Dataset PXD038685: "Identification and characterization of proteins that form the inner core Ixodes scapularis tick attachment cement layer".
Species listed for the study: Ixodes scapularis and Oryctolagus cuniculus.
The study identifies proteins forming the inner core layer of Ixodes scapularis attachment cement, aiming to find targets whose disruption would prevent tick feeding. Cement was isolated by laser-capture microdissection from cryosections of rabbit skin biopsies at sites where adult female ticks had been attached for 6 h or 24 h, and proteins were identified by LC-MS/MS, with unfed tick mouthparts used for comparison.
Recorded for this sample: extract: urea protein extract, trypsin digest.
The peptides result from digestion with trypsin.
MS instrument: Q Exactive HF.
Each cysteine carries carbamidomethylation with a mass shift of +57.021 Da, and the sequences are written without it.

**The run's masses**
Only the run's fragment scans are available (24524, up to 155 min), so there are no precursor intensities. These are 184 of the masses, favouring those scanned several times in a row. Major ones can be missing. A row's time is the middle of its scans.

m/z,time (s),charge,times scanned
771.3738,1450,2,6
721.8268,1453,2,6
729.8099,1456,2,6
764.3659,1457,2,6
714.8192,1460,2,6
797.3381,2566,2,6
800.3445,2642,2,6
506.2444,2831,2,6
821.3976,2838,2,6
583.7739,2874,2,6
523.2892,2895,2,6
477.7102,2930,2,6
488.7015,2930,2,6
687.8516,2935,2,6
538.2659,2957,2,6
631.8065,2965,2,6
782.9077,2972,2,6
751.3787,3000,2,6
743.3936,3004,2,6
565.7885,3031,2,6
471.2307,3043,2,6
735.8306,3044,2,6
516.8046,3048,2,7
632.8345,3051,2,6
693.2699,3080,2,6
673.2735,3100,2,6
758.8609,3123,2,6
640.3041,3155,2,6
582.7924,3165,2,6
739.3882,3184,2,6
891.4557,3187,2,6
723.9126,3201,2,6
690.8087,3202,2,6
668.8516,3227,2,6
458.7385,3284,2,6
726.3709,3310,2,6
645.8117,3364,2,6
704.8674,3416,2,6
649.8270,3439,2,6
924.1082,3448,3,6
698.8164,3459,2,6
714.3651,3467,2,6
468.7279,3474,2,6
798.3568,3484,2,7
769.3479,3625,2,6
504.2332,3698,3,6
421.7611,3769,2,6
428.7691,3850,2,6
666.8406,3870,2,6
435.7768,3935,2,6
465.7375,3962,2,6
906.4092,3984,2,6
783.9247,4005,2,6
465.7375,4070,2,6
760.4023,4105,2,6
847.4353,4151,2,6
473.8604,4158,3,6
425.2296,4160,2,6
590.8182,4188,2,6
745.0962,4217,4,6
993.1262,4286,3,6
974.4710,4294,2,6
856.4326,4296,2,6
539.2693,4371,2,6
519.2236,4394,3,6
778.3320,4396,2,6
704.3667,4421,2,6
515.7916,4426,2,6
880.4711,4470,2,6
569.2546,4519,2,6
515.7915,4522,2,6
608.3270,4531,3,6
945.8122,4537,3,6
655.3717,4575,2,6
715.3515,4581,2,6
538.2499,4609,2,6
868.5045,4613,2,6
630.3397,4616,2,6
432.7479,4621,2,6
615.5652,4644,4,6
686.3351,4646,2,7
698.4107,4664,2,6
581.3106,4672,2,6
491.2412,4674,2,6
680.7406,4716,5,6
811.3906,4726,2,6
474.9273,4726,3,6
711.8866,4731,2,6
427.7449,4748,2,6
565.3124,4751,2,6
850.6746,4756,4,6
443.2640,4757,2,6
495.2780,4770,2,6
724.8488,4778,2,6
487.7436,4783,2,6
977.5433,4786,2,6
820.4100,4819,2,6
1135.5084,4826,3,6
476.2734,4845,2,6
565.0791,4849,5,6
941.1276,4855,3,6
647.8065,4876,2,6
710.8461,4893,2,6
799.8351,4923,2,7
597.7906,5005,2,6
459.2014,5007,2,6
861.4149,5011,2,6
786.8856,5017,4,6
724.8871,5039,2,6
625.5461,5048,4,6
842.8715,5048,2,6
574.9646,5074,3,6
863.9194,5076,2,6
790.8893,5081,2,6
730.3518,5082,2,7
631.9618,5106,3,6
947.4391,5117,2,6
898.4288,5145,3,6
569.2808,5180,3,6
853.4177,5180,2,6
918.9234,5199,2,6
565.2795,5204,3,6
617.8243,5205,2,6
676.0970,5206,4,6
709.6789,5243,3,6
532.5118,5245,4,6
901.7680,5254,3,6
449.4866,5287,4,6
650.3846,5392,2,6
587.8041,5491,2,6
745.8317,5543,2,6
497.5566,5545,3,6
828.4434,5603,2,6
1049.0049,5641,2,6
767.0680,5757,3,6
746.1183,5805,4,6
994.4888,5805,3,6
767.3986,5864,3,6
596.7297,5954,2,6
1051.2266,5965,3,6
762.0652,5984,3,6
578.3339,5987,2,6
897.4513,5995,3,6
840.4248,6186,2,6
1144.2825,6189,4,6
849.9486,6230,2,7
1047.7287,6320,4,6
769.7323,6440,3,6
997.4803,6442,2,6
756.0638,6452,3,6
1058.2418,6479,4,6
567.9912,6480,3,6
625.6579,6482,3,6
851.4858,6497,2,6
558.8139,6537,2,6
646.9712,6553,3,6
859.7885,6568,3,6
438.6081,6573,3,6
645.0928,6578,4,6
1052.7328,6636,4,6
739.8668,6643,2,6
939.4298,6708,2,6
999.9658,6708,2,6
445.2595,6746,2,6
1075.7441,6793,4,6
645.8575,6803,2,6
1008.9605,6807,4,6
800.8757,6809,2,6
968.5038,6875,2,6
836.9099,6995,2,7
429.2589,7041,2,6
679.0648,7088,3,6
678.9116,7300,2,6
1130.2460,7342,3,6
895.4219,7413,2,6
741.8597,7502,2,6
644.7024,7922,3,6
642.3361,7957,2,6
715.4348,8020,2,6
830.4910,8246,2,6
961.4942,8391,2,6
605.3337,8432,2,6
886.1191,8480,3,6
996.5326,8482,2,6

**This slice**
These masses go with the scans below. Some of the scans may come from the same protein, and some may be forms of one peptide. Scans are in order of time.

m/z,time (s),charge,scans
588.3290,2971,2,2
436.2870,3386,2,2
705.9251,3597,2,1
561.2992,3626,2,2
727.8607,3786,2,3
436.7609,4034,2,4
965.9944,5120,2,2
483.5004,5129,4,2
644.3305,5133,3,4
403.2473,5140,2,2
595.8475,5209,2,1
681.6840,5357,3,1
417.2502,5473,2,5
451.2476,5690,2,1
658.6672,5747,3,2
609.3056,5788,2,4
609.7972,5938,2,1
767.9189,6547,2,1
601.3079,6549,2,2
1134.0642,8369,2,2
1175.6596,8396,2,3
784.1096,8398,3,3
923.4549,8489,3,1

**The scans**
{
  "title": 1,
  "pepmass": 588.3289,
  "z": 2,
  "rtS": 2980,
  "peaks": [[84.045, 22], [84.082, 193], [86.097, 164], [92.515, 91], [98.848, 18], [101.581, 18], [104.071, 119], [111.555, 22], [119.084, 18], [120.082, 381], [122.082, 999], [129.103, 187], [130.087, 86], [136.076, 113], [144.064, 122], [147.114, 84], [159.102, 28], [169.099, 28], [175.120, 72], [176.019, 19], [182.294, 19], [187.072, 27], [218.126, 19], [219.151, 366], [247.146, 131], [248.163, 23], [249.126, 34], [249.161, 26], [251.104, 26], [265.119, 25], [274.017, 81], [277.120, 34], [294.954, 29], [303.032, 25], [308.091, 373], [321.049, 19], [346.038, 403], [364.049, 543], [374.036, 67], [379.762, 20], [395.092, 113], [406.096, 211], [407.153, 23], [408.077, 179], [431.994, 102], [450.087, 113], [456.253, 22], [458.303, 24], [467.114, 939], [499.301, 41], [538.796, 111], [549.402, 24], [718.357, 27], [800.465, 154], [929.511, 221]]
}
Fragment ions: imm. E-H2O at 84.045, imm. K-NH3 at 84.082, imm. L/I at 86.097, imm. F at 120.082, y1-H2O+ at 129.103, y1-NH3+ at 130.087, y1+ at 147.114, a2+ at 219.151, b2+ at 247.146, y2+ at 248.163, y8-H2O++ at 456.253, y4+ at 458.303, y9++ at 538.796, b6+ at 718.357, y7+ at 800.465, y8+ at 929.511
Rank 1: VFEGERPLTK
Assignment confidence: 85%
Source protein: Heat shock protein, putative (8051659, B7PEN4)

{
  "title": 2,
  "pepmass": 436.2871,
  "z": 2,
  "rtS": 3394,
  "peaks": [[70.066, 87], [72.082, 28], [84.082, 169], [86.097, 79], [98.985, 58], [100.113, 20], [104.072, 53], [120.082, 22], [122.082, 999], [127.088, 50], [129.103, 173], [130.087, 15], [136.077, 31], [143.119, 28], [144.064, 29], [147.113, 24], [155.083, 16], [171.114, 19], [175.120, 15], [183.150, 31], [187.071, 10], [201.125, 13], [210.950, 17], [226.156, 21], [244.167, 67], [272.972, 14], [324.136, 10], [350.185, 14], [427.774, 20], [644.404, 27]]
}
Fragment ions: imm. P at 70.066, imm. V at 72.082, imm. K-NH3 at 84.082, imm. L/I at 86.097, y1-H2O+ at 129.103, y1-NH3+ at 130.087, y1+ at 147.113, y2-H2O+ at 226.156, y2+ at 244.167, p-NH3++ at 427.774, y6+ at 644.404
Rank 1: KVTVSLPK
Assignment confidence: 90%
Source protein: a variant or close relative of Putative serine proteinase inhibitor (A0A4D5S348)

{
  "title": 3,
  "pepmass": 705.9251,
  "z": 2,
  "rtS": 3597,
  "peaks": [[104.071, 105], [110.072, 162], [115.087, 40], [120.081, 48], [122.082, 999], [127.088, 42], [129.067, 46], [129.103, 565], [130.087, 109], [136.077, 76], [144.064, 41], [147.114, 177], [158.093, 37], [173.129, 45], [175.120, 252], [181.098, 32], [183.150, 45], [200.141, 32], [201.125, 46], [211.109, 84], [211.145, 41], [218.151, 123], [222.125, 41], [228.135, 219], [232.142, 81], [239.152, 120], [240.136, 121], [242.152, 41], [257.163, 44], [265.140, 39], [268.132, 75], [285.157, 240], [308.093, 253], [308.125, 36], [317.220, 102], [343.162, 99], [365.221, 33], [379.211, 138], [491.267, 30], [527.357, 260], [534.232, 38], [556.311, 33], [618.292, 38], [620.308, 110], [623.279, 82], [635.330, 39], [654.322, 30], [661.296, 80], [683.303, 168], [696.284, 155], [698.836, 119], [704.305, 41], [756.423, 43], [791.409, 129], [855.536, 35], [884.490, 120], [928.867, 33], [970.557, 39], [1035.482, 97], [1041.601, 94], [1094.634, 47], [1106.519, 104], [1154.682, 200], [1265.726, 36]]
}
Fragment ions: y1-H2O+ at 129.103, y1-NH3+ at 130.087, y1+ at 147.114, y2-H2O+ at 200.141, y2-NH3+ at 201.125, y2+ at 218.151, b2-H2O+ at 239.152, b2-NH3+ at 240.136, b2+ at 257.163, y3+ at 317.220, b9++ at 491.267, y5+ at 527.357, b5+ at 556.311, b7+ at 756.423, y8+ at 855.536, b8+ at 884.490, y9+ at 970.557, y10+ at 1041.601, b10+ at 1094.634, y11+ at 1154.682, y12-NH3+ at 1265.726
Rank 1: KQLADTVQPIVAK
Assignment confidence: 99%
Source protein: Heat shock protein, putative (8051659, B7PEN4)

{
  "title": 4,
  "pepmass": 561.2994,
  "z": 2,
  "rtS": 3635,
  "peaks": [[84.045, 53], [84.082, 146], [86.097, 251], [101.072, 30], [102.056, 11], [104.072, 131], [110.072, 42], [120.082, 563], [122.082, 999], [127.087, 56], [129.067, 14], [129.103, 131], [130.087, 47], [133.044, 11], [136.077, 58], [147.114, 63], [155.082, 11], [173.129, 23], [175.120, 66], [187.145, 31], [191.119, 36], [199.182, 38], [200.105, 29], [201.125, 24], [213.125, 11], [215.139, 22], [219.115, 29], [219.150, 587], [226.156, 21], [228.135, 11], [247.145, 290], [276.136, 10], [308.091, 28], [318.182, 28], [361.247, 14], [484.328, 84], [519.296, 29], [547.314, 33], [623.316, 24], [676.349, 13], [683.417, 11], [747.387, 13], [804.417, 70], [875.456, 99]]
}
Fragment ions: imm. E-H2O at 84.045, imm. K-NH3 at 84.082, imm. L/I at 86.097, internal-AG-CO at 101.072, imm. E at 102.056, imm. F at 120.082, internal-AG at 129.067, y1-H2O+ at 129.103, y1-NH3+ at 130.087, y1+ at 147.114, internal-TL-CO at 187.145, internal-FA-CO at 191.119, internal-AGA at 200.105, internal-TL at 215.139, internal-FA at 219.115, a2+ at 219.150, b2+ at 247.145, internal-FAG at 276.136, b3+ at 318.182, y3+ at 361.247, y5+ at 547.314, y6+ at 676.349, y7+ at 747.387, y8+ at 804.417, y9+ at 875.456
Rank 1: VFAGAEGETLK
Assignment confidence: 99%
Source protein: Putative serine proteinase inhibitor (A0A4D5S348)

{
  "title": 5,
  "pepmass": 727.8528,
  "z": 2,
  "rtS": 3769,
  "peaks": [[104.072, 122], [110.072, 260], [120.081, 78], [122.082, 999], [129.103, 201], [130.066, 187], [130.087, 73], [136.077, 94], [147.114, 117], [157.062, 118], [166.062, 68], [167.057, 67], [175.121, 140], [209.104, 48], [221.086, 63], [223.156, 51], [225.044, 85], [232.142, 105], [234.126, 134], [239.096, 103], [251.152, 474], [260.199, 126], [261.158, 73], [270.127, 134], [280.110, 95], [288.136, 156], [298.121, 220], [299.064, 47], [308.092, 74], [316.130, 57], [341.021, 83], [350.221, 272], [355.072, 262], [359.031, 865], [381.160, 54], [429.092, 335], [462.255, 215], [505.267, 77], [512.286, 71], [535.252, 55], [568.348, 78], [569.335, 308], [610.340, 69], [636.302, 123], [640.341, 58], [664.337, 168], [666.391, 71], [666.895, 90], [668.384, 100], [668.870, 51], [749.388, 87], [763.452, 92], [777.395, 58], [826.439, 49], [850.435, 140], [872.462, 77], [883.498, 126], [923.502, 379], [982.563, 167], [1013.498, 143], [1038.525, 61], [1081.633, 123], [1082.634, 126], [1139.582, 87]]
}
Fragment ions: imm. H at 110.072, y1-H2O+ at 129.103, y1-NH3+ at 130.087, y1+ at 147.114, y2+ at 260.199, a2+ at 288.136, b2-H2O+ at 298.121, b2+ at 316.130, y8++ at 462.255, y4+ at 512.286, y5+ at 640.341, y7+ at 826.439, y8+ at 923.502, y9+ at 1038.525, y10+ at 1139.582
Rank 1: EWTDPSVQHDLK
Assignment confidence: 99%
Source protein: Heat shock protein, putative (8051659, B7PEN4)

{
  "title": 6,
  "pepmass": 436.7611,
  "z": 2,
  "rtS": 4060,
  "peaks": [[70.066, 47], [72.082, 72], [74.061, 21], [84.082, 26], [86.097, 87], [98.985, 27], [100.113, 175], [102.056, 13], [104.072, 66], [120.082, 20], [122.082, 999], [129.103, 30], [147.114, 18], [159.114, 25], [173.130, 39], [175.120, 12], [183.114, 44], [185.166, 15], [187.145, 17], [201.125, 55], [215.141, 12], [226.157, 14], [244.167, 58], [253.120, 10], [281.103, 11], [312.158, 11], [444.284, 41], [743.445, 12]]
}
Fragment ions: imm. P at 70.066, imm. V at 72.082, imm. T at 74.061, imm. K-NH3 at 84.082, imm. L/I at 86.097, a1+ at 102.056, y1-H2O+ at 129.103, y1+ at 147.114, a2+ at 201.125, y2-H2O+ at 226.157, y2+ at 244.167, b3-H2O+ at 312.158, y4+ at 444.284
Rank 1: EVTVSLPK
Assignment confidence: 90%
Source protein: a variant or close relative of Putative serine proteinase inhibitor (A0A4D5S348)

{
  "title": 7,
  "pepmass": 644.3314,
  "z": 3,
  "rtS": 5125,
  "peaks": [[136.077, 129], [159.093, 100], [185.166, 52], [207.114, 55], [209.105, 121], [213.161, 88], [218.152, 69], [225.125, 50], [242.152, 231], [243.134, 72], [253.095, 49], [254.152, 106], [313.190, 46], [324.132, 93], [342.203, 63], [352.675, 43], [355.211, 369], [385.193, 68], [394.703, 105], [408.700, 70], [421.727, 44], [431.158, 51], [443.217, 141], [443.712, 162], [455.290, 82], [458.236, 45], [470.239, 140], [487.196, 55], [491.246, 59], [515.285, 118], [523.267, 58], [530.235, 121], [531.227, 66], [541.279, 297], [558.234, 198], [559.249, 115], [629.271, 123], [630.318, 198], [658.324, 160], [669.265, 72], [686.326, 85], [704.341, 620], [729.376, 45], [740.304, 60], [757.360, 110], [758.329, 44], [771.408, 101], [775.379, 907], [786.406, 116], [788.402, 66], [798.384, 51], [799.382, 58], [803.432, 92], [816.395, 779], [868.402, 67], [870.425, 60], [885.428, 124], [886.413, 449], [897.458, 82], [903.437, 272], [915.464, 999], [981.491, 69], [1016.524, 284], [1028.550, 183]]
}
Fragment ions: imm. Y at 136.077, imm. W at 159.093, internal-VL-CO at 185.166, internal-HA at 209.105, internal-VL at 213.161, y2+ at 218.152, internal-LQ at 242.152, internal-DH at 253.095, internal-LQA at 313.190, internal-ADH at 324.132, y6++ at 352.675, y3+ at 355.211, b7++ at 408.700, internal-EDW at 431.158, y8-H2O++ at 443.217, y8-NH3++ at 443.712, b8++ at 458.236, y4+ at 470.239, internal-YADH at 487.196, b5+ at 515.285, y5-H2O+ at 523.267, y5+ at 541.279, b6+ at 630.318, y6-H2O+ at 686.326, y6+ at 704.341, y7+ at 775.379, a7+ at 788.402, b7-H2O+ at 798.384, b7+ at 816.395, y8-H2O+ at 885.428, y8-NH3+ at 886.413, b8-H2O+ at 897.458, y8+ at 903.437, b8+ at 915.464, y9+ at 1016.524, b9+ at 1028.550
Rank 1: SGLKEDWVLQAYADHAK
Assignment confidence: 99%
Source protein: Putative serine proteinase inhibitor (A0A4D5S348)

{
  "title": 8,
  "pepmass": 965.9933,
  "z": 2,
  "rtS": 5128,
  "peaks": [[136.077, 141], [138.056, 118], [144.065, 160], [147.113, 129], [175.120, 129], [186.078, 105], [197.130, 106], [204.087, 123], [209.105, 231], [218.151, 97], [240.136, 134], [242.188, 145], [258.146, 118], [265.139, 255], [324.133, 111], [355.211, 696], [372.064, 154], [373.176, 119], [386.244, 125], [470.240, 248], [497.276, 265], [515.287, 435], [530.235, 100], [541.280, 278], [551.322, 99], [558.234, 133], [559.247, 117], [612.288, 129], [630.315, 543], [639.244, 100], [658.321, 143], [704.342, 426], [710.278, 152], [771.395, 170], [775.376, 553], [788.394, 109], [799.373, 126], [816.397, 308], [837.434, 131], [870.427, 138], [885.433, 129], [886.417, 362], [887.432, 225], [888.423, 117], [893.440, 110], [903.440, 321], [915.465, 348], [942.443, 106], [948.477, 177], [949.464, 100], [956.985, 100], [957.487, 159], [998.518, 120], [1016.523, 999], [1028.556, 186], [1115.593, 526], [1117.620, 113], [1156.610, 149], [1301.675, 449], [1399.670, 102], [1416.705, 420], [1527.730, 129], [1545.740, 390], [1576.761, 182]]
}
The same neutral mass as scan 7, at another charge and at about the same time. Recurring here: scan 7's y2+, y3+, y4+, y5+, y6+, y7+, y8+ and y9+.
Fragment ions: imm. Y at 136.077, y1+ at 147.113, internal-HA at 209.105, y2+ at 218.151, b3-H2O+ at 240.136, internal-LK at 242.188, b3+ at 258.146, internal-ADH at 324.133, y3+ at 355.211, internal-KED at 373.176, b4+ at 386.244, y4+ at 470.240, b5-H2O+ at 497.276, b5+ at 515.287, y5+ at 541.280, b6+ at 630.315, y6+ at 704.342, y7+ at 775.376, b7-NH3+ at 799.373, b7+ at 816.397, y14++ at 837.434, y8-H2O+ at 885.433, y8-NH3+ at 886.417, y8+ at 903.440, b8+ at 915.465, p-H2O++ at 956.985, p-NH3++ at 957.487, y9-H2O+ at 998.518, y9+ at 1016.523, b9+ at 1028.556, y10+ at 1115.593, b10+ at 1156.610, y11+ at 1301.675, y12-NH3+ at 1399.670, y12+ at 1416.705, y13-H2O+ at 1527.730, y13+ at 1545.740, b14+ at 1576.761
Rank 1: SGLKEDWVLQAYADHAK
Assignment confidence: 99%
Source protein: Putative serine proteinase inhibitor (A0A4D5S348)

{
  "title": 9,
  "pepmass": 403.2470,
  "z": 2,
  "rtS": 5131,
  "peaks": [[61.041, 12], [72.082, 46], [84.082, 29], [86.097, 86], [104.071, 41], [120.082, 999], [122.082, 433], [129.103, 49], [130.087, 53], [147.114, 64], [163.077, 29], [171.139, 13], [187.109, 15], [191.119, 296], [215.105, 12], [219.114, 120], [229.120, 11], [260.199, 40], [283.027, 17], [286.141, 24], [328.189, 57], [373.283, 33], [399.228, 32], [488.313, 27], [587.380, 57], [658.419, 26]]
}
Fragment ions: imm. V at 72.082, imm. K-NH3 at 84.082, imm. L/I at 86.097, imm. F at 120.082, y1-H2O+ at 129.103, y1-NH3+ at 130.087, y1+ at 147.114, internal-VD-CO at 187.109, a2+ at 191.119, internal-VD at 215.105, b2+ at 219.114, internal-DL at 229.120, y2+ at 260.199, internal-AVD at 286.141, internal-VDL at 328.189, y3+ at 373.283, internal-AVDL at 399.228, y4+ at 488.313, y5+ at 587.380, y6+ at 658.419
Rank 1: FAVDLIK
Assignment confidence: 99%
Source protein: a variant or close relative of Putative serine proteinase inhibitor (A0A4D5S348)

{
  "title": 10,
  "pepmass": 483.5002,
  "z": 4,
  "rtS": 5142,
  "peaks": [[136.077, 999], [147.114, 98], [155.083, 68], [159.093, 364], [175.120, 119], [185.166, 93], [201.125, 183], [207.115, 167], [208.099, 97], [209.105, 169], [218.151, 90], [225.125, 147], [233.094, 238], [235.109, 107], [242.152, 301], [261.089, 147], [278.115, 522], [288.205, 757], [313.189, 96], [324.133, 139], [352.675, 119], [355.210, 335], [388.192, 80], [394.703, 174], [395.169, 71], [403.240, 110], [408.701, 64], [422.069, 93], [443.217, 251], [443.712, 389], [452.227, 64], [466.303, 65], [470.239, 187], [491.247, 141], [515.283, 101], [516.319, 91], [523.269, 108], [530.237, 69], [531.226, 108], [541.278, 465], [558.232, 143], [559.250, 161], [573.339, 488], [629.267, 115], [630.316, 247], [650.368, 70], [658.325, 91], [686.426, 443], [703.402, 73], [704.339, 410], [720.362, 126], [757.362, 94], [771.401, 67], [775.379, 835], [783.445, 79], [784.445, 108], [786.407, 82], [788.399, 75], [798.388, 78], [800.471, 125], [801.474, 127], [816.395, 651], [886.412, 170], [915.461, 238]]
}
Same neutral mass as scan 8, at another charge and at about the same time. The peaks in common include that scan's b8+, y1+, y2+, y3+, y4+, y5+, y6+ and y7+.
Fragment ions: imm. Y at 136.077, y1+ at 147.114, imm. W at 159.093, y2-NH3+ at 201.125, internal-AY-CO at 207.115, internal-HA at 209.105, y2+ at 218.151, internal-AY at 235.109, internal-LQ at 242.152, internal-LQA at 313.189, internal-ADH at 324.133, y6++ at 352.675, y3+ at 355.210, y7++ at 388.192, internal-ADHA at 395.169, b7++ at 408.701, y8-H2O++ at 443.217, y8-NH3++ at 443.712, y8++ at 452.227, y4+ at 470.239, b5+ at 515.283, y5-H2O+ at 523.269, y5+ at 541.278, b6+ at 630.316, y6+ at 704.339, y7-H2O+ at 757.362, y7+ at 775.379, a7+ at 788.399, b7-H2O+ at 798.388, b7+ at 816.395, y8-NH3+ at 886.412, b8+ at 915.461
Rank 1: SGLKEDWVLQAYADHAK
Assignment confidence: 99%
Source protein: Putative serine proteinase inhibitor (A0A4D5S348)

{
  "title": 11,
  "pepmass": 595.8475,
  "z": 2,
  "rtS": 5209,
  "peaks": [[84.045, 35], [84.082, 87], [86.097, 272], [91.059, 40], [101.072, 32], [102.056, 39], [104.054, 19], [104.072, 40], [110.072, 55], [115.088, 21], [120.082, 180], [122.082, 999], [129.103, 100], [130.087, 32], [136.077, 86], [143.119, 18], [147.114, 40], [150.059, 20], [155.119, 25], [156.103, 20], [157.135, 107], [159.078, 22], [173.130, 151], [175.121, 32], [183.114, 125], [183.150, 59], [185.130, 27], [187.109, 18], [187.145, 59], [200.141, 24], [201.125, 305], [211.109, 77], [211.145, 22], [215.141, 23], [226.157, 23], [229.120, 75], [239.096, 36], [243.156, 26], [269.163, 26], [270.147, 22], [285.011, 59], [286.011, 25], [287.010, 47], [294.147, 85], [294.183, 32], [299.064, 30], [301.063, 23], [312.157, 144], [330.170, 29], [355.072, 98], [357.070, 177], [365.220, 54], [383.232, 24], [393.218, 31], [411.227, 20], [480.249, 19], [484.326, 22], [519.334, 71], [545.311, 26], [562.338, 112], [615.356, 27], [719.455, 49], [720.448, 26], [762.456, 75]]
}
Compared with scan 6, the neutral mass is about 318.17 Da heavier. Recurring here: that scan's y1+. Moved by the same mass: that scan's y2+ to 562.338 (y4+ here), y4+ to 762.456 (y6+ here).
Fragment ions: imm. E-H2O at 84.045, imm. K-NH3 at 84.082, imm. L/I at 86.097, a1+ at 102.056, imm. F at 120.082, y1-H2O+ at 129.103, y1-NH3+ at 130.087, y1+ at 147.114, a2+ at 201.125, b2-H2O+ at 211.109, b2+ at 229.120, y2+ at 294.183, b3-H2O+ at 312.157, b3+ at 330.170, b4-H2O+ at 411.227, y4-NH3+ at 545.311, y4+ at 562.338, y6+ at 762.456
Rank 1: EVTVSLPK[+43.0058]FK
Assignment confidence: 90%
Source protein: a variant or close relative of Putative serine proteinase inhibitor (A0A4D5S348)

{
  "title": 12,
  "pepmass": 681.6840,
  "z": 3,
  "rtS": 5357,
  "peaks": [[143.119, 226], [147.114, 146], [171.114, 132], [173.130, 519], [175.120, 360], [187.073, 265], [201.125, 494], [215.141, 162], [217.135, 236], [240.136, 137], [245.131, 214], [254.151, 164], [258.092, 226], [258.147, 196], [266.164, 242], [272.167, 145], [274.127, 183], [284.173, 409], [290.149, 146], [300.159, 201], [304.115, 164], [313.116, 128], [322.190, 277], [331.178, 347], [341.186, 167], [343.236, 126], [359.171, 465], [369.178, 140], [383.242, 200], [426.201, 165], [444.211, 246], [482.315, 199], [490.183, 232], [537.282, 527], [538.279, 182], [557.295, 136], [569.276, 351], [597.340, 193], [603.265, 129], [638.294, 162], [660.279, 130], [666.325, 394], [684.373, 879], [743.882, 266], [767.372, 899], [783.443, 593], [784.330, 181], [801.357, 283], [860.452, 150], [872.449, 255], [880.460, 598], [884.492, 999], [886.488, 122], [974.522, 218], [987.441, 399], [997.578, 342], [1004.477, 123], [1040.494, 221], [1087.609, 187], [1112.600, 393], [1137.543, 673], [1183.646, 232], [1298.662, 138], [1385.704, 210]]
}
Fragment ions: y1+ at 147.114, b2+ at 187.073, internal-LSG-H2O at 240.136, internal-LSG at 258.147, y2-H2O+ at 266.164, a3+ at 272.167, y2+ at 284.173, b3+ at 300.159, internal-TSD at 304.115, b4-H2O+ at 369.178, y3+ at 383.242, b5-H2O+ at 426.201, b5+ at 444.211, y4+ at 482.315, b6+ at 557.295, y5+ at 597.340, y6+ at 684.373, y14++ at 743.882, y7+ at 783.443, y17++ at 872.449, y8+ at 884.492, y9+ at 997.578, y10+ at 1112.600, y11+ at 1183.646, y12+ at 1298.662, y13+ at 1385.704
Rank 1: ADLSGITSDADLTVSDVVHK
Assignment confidence: 99%
Source protein: a variant or close relative of Putative serine proteinase inhibitor (A0A4D5S348)

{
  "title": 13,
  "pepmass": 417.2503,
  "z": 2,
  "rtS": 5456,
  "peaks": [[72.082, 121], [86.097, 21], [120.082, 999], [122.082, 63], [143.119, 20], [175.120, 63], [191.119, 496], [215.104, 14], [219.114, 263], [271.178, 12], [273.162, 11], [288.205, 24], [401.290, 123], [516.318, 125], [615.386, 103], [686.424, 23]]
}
Fragment ions: imm. V at 72.082, imm. L/I at 86.097, imm. F at 120.082, y1+ at 175.120, a2+ at 191.119, internal-VD at 215.104, b2+ at 219.114, y2-NH3+ at 271.178, y2+ at 288.205, y3+ at 401.290, y4+ at 516.318, y5+ at 615.386, y6+ at 686.424
Rank 1: FAVDLLR
Assignment confidence: 99%
Source protein: Putative serine proteinase inhibitor (A0A4D5S348)

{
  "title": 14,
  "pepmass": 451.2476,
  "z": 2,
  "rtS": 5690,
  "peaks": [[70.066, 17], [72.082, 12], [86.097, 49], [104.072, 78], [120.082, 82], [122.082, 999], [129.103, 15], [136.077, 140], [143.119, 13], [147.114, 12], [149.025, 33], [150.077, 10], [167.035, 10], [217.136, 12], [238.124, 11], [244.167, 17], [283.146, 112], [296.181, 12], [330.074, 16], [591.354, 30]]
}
Fragment ions: imm. P at 70.066, imm. V at 72.082, imm. F at 120.082, y1-H2O+ at 129.103, imm. Y at 136.077, y1+ at 147.114, a2+ at 283.146, y5++ at 296.181, y5+ at 591.354
Rank 1: YFPFTVK
Assignment confidence: 85%
Source protein: Heat shock protein, putative (8051659, B7PEN4)

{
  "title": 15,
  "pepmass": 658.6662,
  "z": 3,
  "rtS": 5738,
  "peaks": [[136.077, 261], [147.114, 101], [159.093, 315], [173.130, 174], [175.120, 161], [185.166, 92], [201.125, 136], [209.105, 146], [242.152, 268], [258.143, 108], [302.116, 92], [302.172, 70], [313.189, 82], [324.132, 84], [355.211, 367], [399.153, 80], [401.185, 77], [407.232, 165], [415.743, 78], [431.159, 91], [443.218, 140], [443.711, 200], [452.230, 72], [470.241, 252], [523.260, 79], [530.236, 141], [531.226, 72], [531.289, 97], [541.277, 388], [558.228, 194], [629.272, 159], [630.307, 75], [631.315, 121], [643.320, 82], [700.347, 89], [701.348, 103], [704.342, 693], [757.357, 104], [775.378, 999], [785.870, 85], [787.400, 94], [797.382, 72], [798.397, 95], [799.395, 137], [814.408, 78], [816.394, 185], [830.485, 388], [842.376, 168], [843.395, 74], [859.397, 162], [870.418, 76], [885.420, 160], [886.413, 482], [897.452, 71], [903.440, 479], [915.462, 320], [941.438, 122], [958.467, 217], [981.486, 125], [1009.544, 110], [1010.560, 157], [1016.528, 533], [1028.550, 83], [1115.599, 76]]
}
Fragment ions: imm. Y at 136.077, y1+ at 147.114, imm. W at 159.093, y2-NH3+ at 201.125, internal-HA at 209.105, internal-LQ at 242.152, b3+ at 258.143, internal-DW at 302.116, internal-LQA at 313.189, internal-ADH at 324.132, y3+ at 355.211, internal-DWV at 401.185, internal-EDW at 431.159, y8-H2O++ at 443.218, y8-NH3++ at 443.711, y4-H2O+ at 452.230, y4+ at 470.241, y5-H2O+ at 523.260, y5+ at 541.277, y12-NH3++ at 700.347, y6+ at 704.342, y7-H2O+ at 757.357, y7+ at 775.378, b7-NH3+ at 842.376, b7+ at 859.397, b15-NH3++ at 870.418, y8-H2O+ at 885.420, y8-NH3+ at 886.413, y8+ at 903.440, y15++ at 915.462, b8-NH3+ at 941.438, b8+ at 958.467, y9+ at 1016.528, y10+ at 1115.599
Rank 1: SGLK[+43.0058]EDWVLQAYADHAK
Assignment confidence: 40%
Other candidates: [+43.0058]-SGLKEDWVLQAYADHAK (prob. 20%)
The peaks do not settle the modification site.
Source protein: Putative serine proteinase inhibitor (A0A4D5S348), if the peptide is right

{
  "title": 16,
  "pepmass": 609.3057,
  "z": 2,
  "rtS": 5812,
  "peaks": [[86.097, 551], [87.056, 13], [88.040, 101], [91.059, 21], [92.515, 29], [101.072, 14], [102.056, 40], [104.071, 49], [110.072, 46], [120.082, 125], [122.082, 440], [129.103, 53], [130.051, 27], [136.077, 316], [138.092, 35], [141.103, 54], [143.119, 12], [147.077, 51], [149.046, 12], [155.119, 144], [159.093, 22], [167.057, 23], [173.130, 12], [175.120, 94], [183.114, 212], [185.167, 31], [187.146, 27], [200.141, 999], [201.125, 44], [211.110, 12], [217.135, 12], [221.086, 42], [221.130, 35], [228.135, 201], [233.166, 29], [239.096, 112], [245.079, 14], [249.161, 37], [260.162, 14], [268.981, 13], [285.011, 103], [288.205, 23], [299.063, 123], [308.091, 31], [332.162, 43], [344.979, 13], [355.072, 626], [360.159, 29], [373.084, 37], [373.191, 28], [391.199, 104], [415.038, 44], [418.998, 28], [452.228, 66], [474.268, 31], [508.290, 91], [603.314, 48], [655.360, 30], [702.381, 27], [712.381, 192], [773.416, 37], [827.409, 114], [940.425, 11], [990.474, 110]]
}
Fragment ions: imm. L/I at 86.097, a1+ at 87.056, imm. D at 88.040, imm. F at 120.082, imm. Y at 136.077, y1+ at 175.120, a2+ at 200.141, b2-NH3+ at 211.110, b2+ at 228.135, y2+ at 288.205, b3-H2O+ at 373.191, b3+ at 391.199, y4+ at 508.290, y5+ at 655.360, y6+ at 712.381, y7+ at 827.409, y8+ at 990.474
Rank 1: NLYDGFGYLR
Assignment confidence: 99%
Source protein: Putative serine proteinase inhibitor (A0A4D5S348)

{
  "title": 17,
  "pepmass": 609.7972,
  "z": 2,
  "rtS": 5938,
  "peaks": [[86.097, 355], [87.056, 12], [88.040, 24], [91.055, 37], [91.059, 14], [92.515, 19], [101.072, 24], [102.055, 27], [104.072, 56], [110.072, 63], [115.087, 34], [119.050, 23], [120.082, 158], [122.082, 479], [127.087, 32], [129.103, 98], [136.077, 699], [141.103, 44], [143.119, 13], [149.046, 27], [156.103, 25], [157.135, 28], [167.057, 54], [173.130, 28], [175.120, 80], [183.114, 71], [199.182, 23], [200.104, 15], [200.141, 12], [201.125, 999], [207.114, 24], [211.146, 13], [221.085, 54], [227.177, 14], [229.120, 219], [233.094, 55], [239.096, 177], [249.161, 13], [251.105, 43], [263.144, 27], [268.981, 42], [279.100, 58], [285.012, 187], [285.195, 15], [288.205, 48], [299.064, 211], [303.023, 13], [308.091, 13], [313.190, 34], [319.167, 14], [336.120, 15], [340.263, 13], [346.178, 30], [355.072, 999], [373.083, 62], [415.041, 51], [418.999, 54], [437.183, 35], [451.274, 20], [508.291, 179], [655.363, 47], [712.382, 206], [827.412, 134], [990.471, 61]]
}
Fragment ions: imm. L/I at 86.097, a1+ at 88.040, imm. F at 120.082, imm. Y at 136.077, y1+ at 175.120, a2+ at 201.125, b2+ at 229.120, internal-YD-CO at 251.105, internal-YD at 279.100, y2+ at 288.205, internal-YDG at 336.120, y3+ at 451.274, y4+ at 508.291, y5+ at 655.363, y6+ at 712.382, y7+ at 827.412, y8+ at 990.471
Rank 1: DLYDGFGYLR
Assignment confidence: 99%
Source protein: Putative serine proteinase inhibitor (A0A4D5S348) (or a close relative)

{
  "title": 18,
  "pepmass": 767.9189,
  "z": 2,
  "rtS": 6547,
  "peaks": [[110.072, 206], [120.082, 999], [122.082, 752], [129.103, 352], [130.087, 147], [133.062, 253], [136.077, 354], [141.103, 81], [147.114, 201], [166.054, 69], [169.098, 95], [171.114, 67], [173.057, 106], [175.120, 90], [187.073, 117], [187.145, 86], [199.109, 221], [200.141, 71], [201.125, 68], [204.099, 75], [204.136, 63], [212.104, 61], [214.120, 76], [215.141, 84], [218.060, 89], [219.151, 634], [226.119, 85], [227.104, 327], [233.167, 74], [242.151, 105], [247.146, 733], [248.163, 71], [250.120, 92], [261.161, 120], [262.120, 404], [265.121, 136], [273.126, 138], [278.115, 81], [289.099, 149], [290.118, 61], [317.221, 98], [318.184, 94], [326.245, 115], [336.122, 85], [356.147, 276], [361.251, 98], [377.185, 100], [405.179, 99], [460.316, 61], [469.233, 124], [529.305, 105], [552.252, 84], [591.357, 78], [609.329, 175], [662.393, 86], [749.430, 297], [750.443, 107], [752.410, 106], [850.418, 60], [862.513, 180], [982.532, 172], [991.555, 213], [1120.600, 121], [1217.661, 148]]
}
Fragment ions: imm. F at 120.082, y1-H2O+ at 129.103, y1-NH3+ at 130.087, y1+ at 147.114, a2+ at 219.151, b2+ at 247.146, y2+ at 248.163, internal-SAM at 290.118, b3+ at 318.184, internal-PEE at 356.147, y3+ at 361.251, y4+ at 460.316, internal-PEEI at 469.233, y5+ at 591.357, y11++ at 609.329, y6+ at 662.393, y7+ at 749.430, y8+ at 862.513, y9+ at 991.555, y10+ at 1120.600, y11+ at 1217.661
Rank 1: VFAPEEISAMVLTK
Assignment confidence: 99%
Source protein: Heat shock protein, putative (8051659, B7PEN4)

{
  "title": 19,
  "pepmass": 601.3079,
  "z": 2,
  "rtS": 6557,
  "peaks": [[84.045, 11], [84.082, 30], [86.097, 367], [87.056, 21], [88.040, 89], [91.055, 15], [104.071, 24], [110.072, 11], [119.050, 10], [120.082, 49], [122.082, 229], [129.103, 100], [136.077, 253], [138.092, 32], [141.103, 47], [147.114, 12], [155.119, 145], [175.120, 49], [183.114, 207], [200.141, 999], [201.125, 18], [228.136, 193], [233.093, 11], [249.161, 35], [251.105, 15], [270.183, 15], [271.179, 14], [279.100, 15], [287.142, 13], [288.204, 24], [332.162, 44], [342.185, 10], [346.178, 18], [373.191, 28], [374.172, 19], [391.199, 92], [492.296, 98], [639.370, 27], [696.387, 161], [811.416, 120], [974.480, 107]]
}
Fragment ions: imm. L/I at 86.097, a1+ at 87.056, imm. D at 88.040, imm. F at 120.082, imm. Y at 136.077, y1+ at 175.120, a2+ at 200.141, b2+ at 228.136, internal-YD-CO at 251.105, y2-NH3+ at 271.179, internal-YD at 279.100, y2+ at 288.204, b3-H2O+ at 373.191, b3-NH3+ at 374.172, b3+ at 391.199, y4+ at 492.296, y5+ at 639.370, y6+ at 696.387, y7+ at 811.416, y8+ at 974.480
Rank 1: NLYDGFGFLR
Assignment confidence: 99%
Source protein: a variant or close relative of Putative serine proteinase inhibitor (A0A4D5S348)

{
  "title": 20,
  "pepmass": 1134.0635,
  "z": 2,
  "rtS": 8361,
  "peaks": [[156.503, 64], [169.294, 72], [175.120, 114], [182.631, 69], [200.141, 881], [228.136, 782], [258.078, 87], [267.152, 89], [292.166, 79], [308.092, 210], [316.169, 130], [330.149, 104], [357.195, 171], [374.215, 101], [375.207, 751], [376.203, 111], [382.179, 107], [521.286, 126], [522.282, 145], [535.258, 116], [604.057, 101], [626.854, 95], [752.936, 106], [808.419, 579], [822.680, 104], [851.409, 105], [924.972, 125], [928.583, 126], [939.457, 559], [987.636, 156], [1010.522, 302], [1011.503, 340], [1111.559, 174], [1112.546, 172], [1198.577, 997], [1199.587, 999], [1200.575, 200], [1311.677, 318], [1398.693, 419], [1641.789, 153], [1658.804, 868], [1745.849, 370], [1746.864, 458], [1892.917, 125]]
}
Fragment ions: y1+ at 175.120, a2+ at 200.141, b2+ at 228.136, b3-H2O+ at 357.195, y4+ at 374.215, b3+ at 375.207, internal-FFS at 382.179, y5+ at 521.286, b4+ at 522.282, y8+ at 808.419, b7-H2O+ at 851.409, y9+ at 939.457, y19-H2O++ at 1011.503, y11+ at 1111.559, y12+ at 1198.577, y12+ isotope at 1199.587, y13+ at 1311.677, y14+ at 1398.693, y16-NH3+ at 1641.789, y16+ at 1658.804, y17+ at 1745.849, y17+ isotope at 1746.864, y18+ at 1892.917
Rank 1: NIFFSPYSISTAMGMVFAGAR
Assignment confidence: 99%
Source protein: a variant or close relative of Putative serine proteinase inhibitor (A0A4D5S348)

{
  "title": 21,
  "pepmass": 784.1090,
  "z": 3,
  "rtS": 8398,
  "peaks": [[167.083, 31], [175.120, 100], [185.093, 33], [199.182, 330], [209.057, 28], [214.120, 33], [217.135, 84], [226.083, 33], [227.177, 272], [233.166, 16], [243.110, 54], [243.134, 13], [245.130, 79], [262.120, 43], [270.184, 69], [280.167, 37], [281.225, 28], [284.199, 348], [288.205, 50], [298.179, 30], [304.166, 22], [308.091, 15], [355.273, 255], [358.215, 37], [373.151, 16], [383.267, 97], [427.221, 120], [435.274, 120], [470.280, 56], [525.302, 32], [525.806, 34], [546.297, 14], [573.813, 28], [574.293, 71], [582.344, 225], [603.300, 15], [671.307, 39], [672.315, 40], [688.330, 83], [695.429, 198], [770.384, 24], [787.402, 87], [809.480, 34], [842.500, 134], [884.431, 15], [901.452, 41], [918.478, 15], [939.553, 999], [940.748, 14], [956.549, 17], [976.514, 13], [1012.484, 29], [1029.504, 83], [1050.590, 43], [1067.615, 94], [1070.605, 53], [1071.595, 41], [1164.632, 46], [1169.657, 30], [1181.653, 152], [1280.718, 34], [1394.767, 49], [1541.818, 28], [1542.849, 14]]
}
Fragment ions: internal-PS-H2O at 167.083, y1+ at 175.120, internal-PS at 185.093, a2+ at 199.182, internal-NV at 214.120, internal-PF-CO at 217.135, b2+ at 227.177, internal-NQ at 243.110, internal-LE at 243.134, internal-PF at 245.130, internal-FN at 262.120, internal-IGV at 270.184, internal-PSL-H2O at 280.167, b3+ at 284.199, y2+ at 288.205, internal-PSL at 298.179, a4+ at 355.273, internal-PFL at 358.215, b4+ at 383.267, internal-PSLE at 427.221, y3+ at 435.274, y7++ at 470.280, internal-PSLEF at 574.293, y4+ at 582.344, internal-PSLEFN at 688.330, y5+ at 695.429, b8+ at 809.480, y6+ at 842.500, y7+ at 939.553, b9+ at 956.549, y8-NH3+ at 1050.590, y8+ at 1067.615, b10+ at 1070.605, y9-NH3+ at 1164.632, b11+ at 1169.657, y9+ at 1181.653, y10+ at 1280.718, y11+ at 1394.767
Rank 1: LIGVPSLEFNVNQPFLFFIR
Assignment confidence: 99%
Source protein: a variant or close relative of Putative serine proteinase inhibitor (A0A4D5S348)

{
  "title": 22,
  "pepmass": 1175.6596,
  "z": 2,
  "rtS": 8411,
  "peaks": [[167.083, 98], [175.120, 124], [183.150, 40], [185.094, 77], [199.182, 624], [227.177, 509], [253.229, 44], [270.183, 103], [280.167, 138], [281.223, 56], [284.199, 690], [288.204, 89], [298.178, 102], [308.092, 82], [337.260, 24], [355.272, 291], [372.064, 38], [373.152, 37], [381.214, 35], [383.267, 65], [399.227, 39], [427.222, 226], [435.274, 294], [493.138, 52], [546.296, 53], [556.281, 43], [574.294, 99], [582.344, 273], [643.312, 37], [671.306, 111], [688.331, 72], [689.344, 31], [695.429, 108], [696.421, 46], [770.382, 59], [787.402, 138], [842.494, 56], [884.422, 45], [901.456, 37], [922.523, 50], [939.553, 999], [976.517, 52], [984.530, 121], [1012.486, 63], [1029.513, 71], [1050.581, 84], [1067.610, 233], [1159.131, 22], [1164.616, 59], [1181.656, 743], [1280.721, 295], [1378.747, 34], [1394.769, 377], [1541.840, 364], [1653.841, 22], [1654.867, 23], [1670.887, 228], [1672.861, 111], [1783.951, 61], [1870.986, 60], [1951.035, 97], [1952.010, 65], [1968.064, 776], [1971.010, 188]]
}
The same neutral mass as scan 21, at another charge and at about the same time. Shared peaks include scan 21's y4+, y5+, y6+, y7+, y8+, y9+, y10+ and y11+.
Fragment ions: internal-PS-H2O at 167.083, y1+ at 175.120, internal-PS at 185.094, a2+ at 199.182, b2+ at 227.177, internal-IGV at 270.183, internal-PSL-H2O at 280.167, b3+ at 284.199, y2+ at 288.204, internal-PSL at 298.178, a4+ at 355.272, b4+ at 383.267, internal-PSLE at 427.222, y3+ at 435.274, internal-PSLEF at 574.294, y4+ at 582.344, internal-PSLEFN at 688.331, y5+ at 695.429, y6+ at 842.494, y7-NH3+ at 922.523, y7+ at 939.553, y16++ at 984.530, y8-NH3+ at 1050.581, y8+ at 1067.610, y9+ at 1181.656, y10+ at 1280.721, y11+ at 1394.769, y12+ at 1541.840, y13-NH3+ at 1653.841, y13+ at 1670.887, y14+ at 1783.951, y15+ at 1870.986, y16-NH3+ at 1951.035, y16+ at 1968.064
Rank 1: LIGVPSLEFNVNQPFLFFIR
Assignment confidence: 99%
Source protein: a variant or close relative of Putative serine proteinase inhibitor (A0A4D5S348)

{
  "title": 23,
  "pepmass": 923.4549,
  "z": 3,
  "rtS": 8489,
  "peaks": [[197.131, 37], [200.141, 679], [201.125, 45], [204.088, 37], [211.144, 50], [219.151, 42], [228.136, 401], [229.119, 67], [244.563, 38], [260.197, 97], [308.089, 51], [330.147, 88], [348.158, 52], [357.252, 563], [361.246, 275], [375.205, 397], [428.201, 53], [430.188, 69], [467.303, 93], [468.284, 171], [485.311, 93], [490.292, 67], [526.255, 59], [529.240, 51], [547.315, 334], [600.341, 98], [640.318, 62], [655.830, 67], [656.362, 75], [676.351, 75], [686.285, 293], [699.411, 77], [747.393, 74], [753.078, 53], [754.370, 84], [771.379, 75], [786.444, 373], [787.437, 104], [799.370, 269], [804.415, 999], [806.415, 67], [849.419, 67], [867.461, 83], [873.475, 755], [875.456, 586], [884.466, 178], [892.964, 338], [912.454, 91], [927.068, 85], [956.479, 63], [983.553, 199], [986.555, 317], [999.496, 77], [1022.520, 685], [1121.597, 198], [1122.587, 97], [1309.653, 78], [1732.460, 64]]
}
Relative to scan 4, the neutral mass is about 1646.76 Da heavier. Shared peaks include that scan's y3+, y5+, y6+, y7+, y8+ and y9+.
Fragment ions: a2+ at 200.141, internal-SI at 201.125, b2+ at 228.136, y2+ at 260.197, internal-SPY-H2O at 330.147, internal-SPY at 348.158, y3+ at 361.246, b3+ at 375.205, y4+ at 490.292, y5+ at 547.315, y6+ at 676.351, y7+ at 747.393, y8+ at 804.415, y9+ at 875.456, y10+ at 1022.520, y11+ at 1121.597, y13+ at 1309.653
Rank 1: NIFFSPYSISTAMGMVFAGAEGETLK
Assignment confidence: 99%
Source protein: Putative serine proteinase inhibitor (A0A4D5S348)

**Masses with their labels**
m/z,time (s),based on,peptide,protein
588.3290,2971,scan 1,VFEGERPLTK,"Heat shock protein, putative (B7PEN4)"
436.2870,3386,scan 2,KVTVSLPK,a variant or close relative of Putative serine proteinase inhibitor (A0A4D5S348)
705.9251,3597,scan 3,KQLADTVQPIVAK,"Heat shock protein, putative (B7PEN4)"
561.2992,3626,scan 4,VFAGAEGETLK,Putative serine proteinase inhibitor (A0A4D5S348)
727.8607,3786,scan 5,EWTDPSVQHDLK,"Heat shock protein, putative (B7PEN4)"
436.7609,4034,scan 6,EVTVSLPK,a variant or close relative of Putative serine proteinase inhibitor (A0A4D5S348)
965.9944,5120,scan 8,SGLKEDWVLQAYADHAK,Putative serine proteinase inhibitor (A0A4D5S348)
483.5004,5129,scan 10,SGLKEDWVLQAYADHAK,Putative serine proteinase inhibitor (A0A4D5S348)
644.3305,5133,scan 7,SGLKEDWVLQAYADHAK,Putative serine proteinase inhibitor (A0A4D5S348)
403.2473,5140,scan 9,FAVDLIK,a variant or close relative of Putative serine proteinase inhibitor (A0A4D5S348)
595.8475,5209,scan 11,EVTVSLPK[+43.0058]FK,a variant or close relative of Putative serine proteinase inhibitor (A0A4D5S348)
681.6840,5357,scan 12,ADLSGITSDADLTVSDVVHK,a variant or close relative of Putative serine proteinase inhibitor (A0A4D5S348)
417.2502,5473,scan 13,FAVDLLR,Putative serine proteinase inhibitor (A0A4D5S348)
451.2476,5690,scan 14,YFPFTVK,"Heat shock protein, putative (B7PEN4)"
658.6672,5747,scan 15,SGLK[+43.0058]EDWVLQAYADHAK (only a guess),"Putative serine proteinase inhibitor (A0A4D5S348), if the peptide is right"
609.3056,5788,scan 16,NLYDGFGYLR,Putative serine proteinase inhibitor (A0A4D5S348)
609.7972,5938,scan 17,DLYDGFGYLR,Putative serine proteinase inhibitor (A0A4D5S348) (or a close relative)
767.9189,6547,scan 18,VFAPEEISAMVLTK,"Heat shock protein, putative (B7PEN4)"
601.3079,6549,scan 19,NLYDGFGFLR,a variant or close relative of Putative serine proteinase inhibitor (A0A4D5S348)
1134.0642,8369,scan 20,NIFFSPYSISTAMGMVFAGAR,a variant or close relative of Putative serine proteinase inhibitor (A0A4D5S348)
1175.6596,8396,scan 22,LIGVPSLEFNVNQPFLFFIR,a variant or close relative of Putative serine proteinase inhibitor (A0A4D5S348)
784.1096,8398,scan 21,LIGVPSLEFNVNQPFLFFIR,a variant or close relative of Putative serine proteinase inhibitor (A0A4D5S348)
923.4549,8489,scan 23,NIFFSPYSISTAMGMVFAGAEGETLK,Putative serine proteinase inhibitor (A0A4D5S348)

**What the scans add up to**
- Scans 1, 3, 5, 14 and 18: 5 peptides of Heat shock protein, putative (8051659, B7PEN4). These scans cover residues 106-124, 143-156, 469-478 and 625-637 of its 658 residues.
- Scans 2, 4, 6, 7, 8, 9, 10, 11, 12, 13, 16, 17, 19, 20, 21, 22 and 23: 14 peptides of Putative serine proteinase inhibitor (A0A4D5S348) or of its close relatives. Scan 15 may belong here too.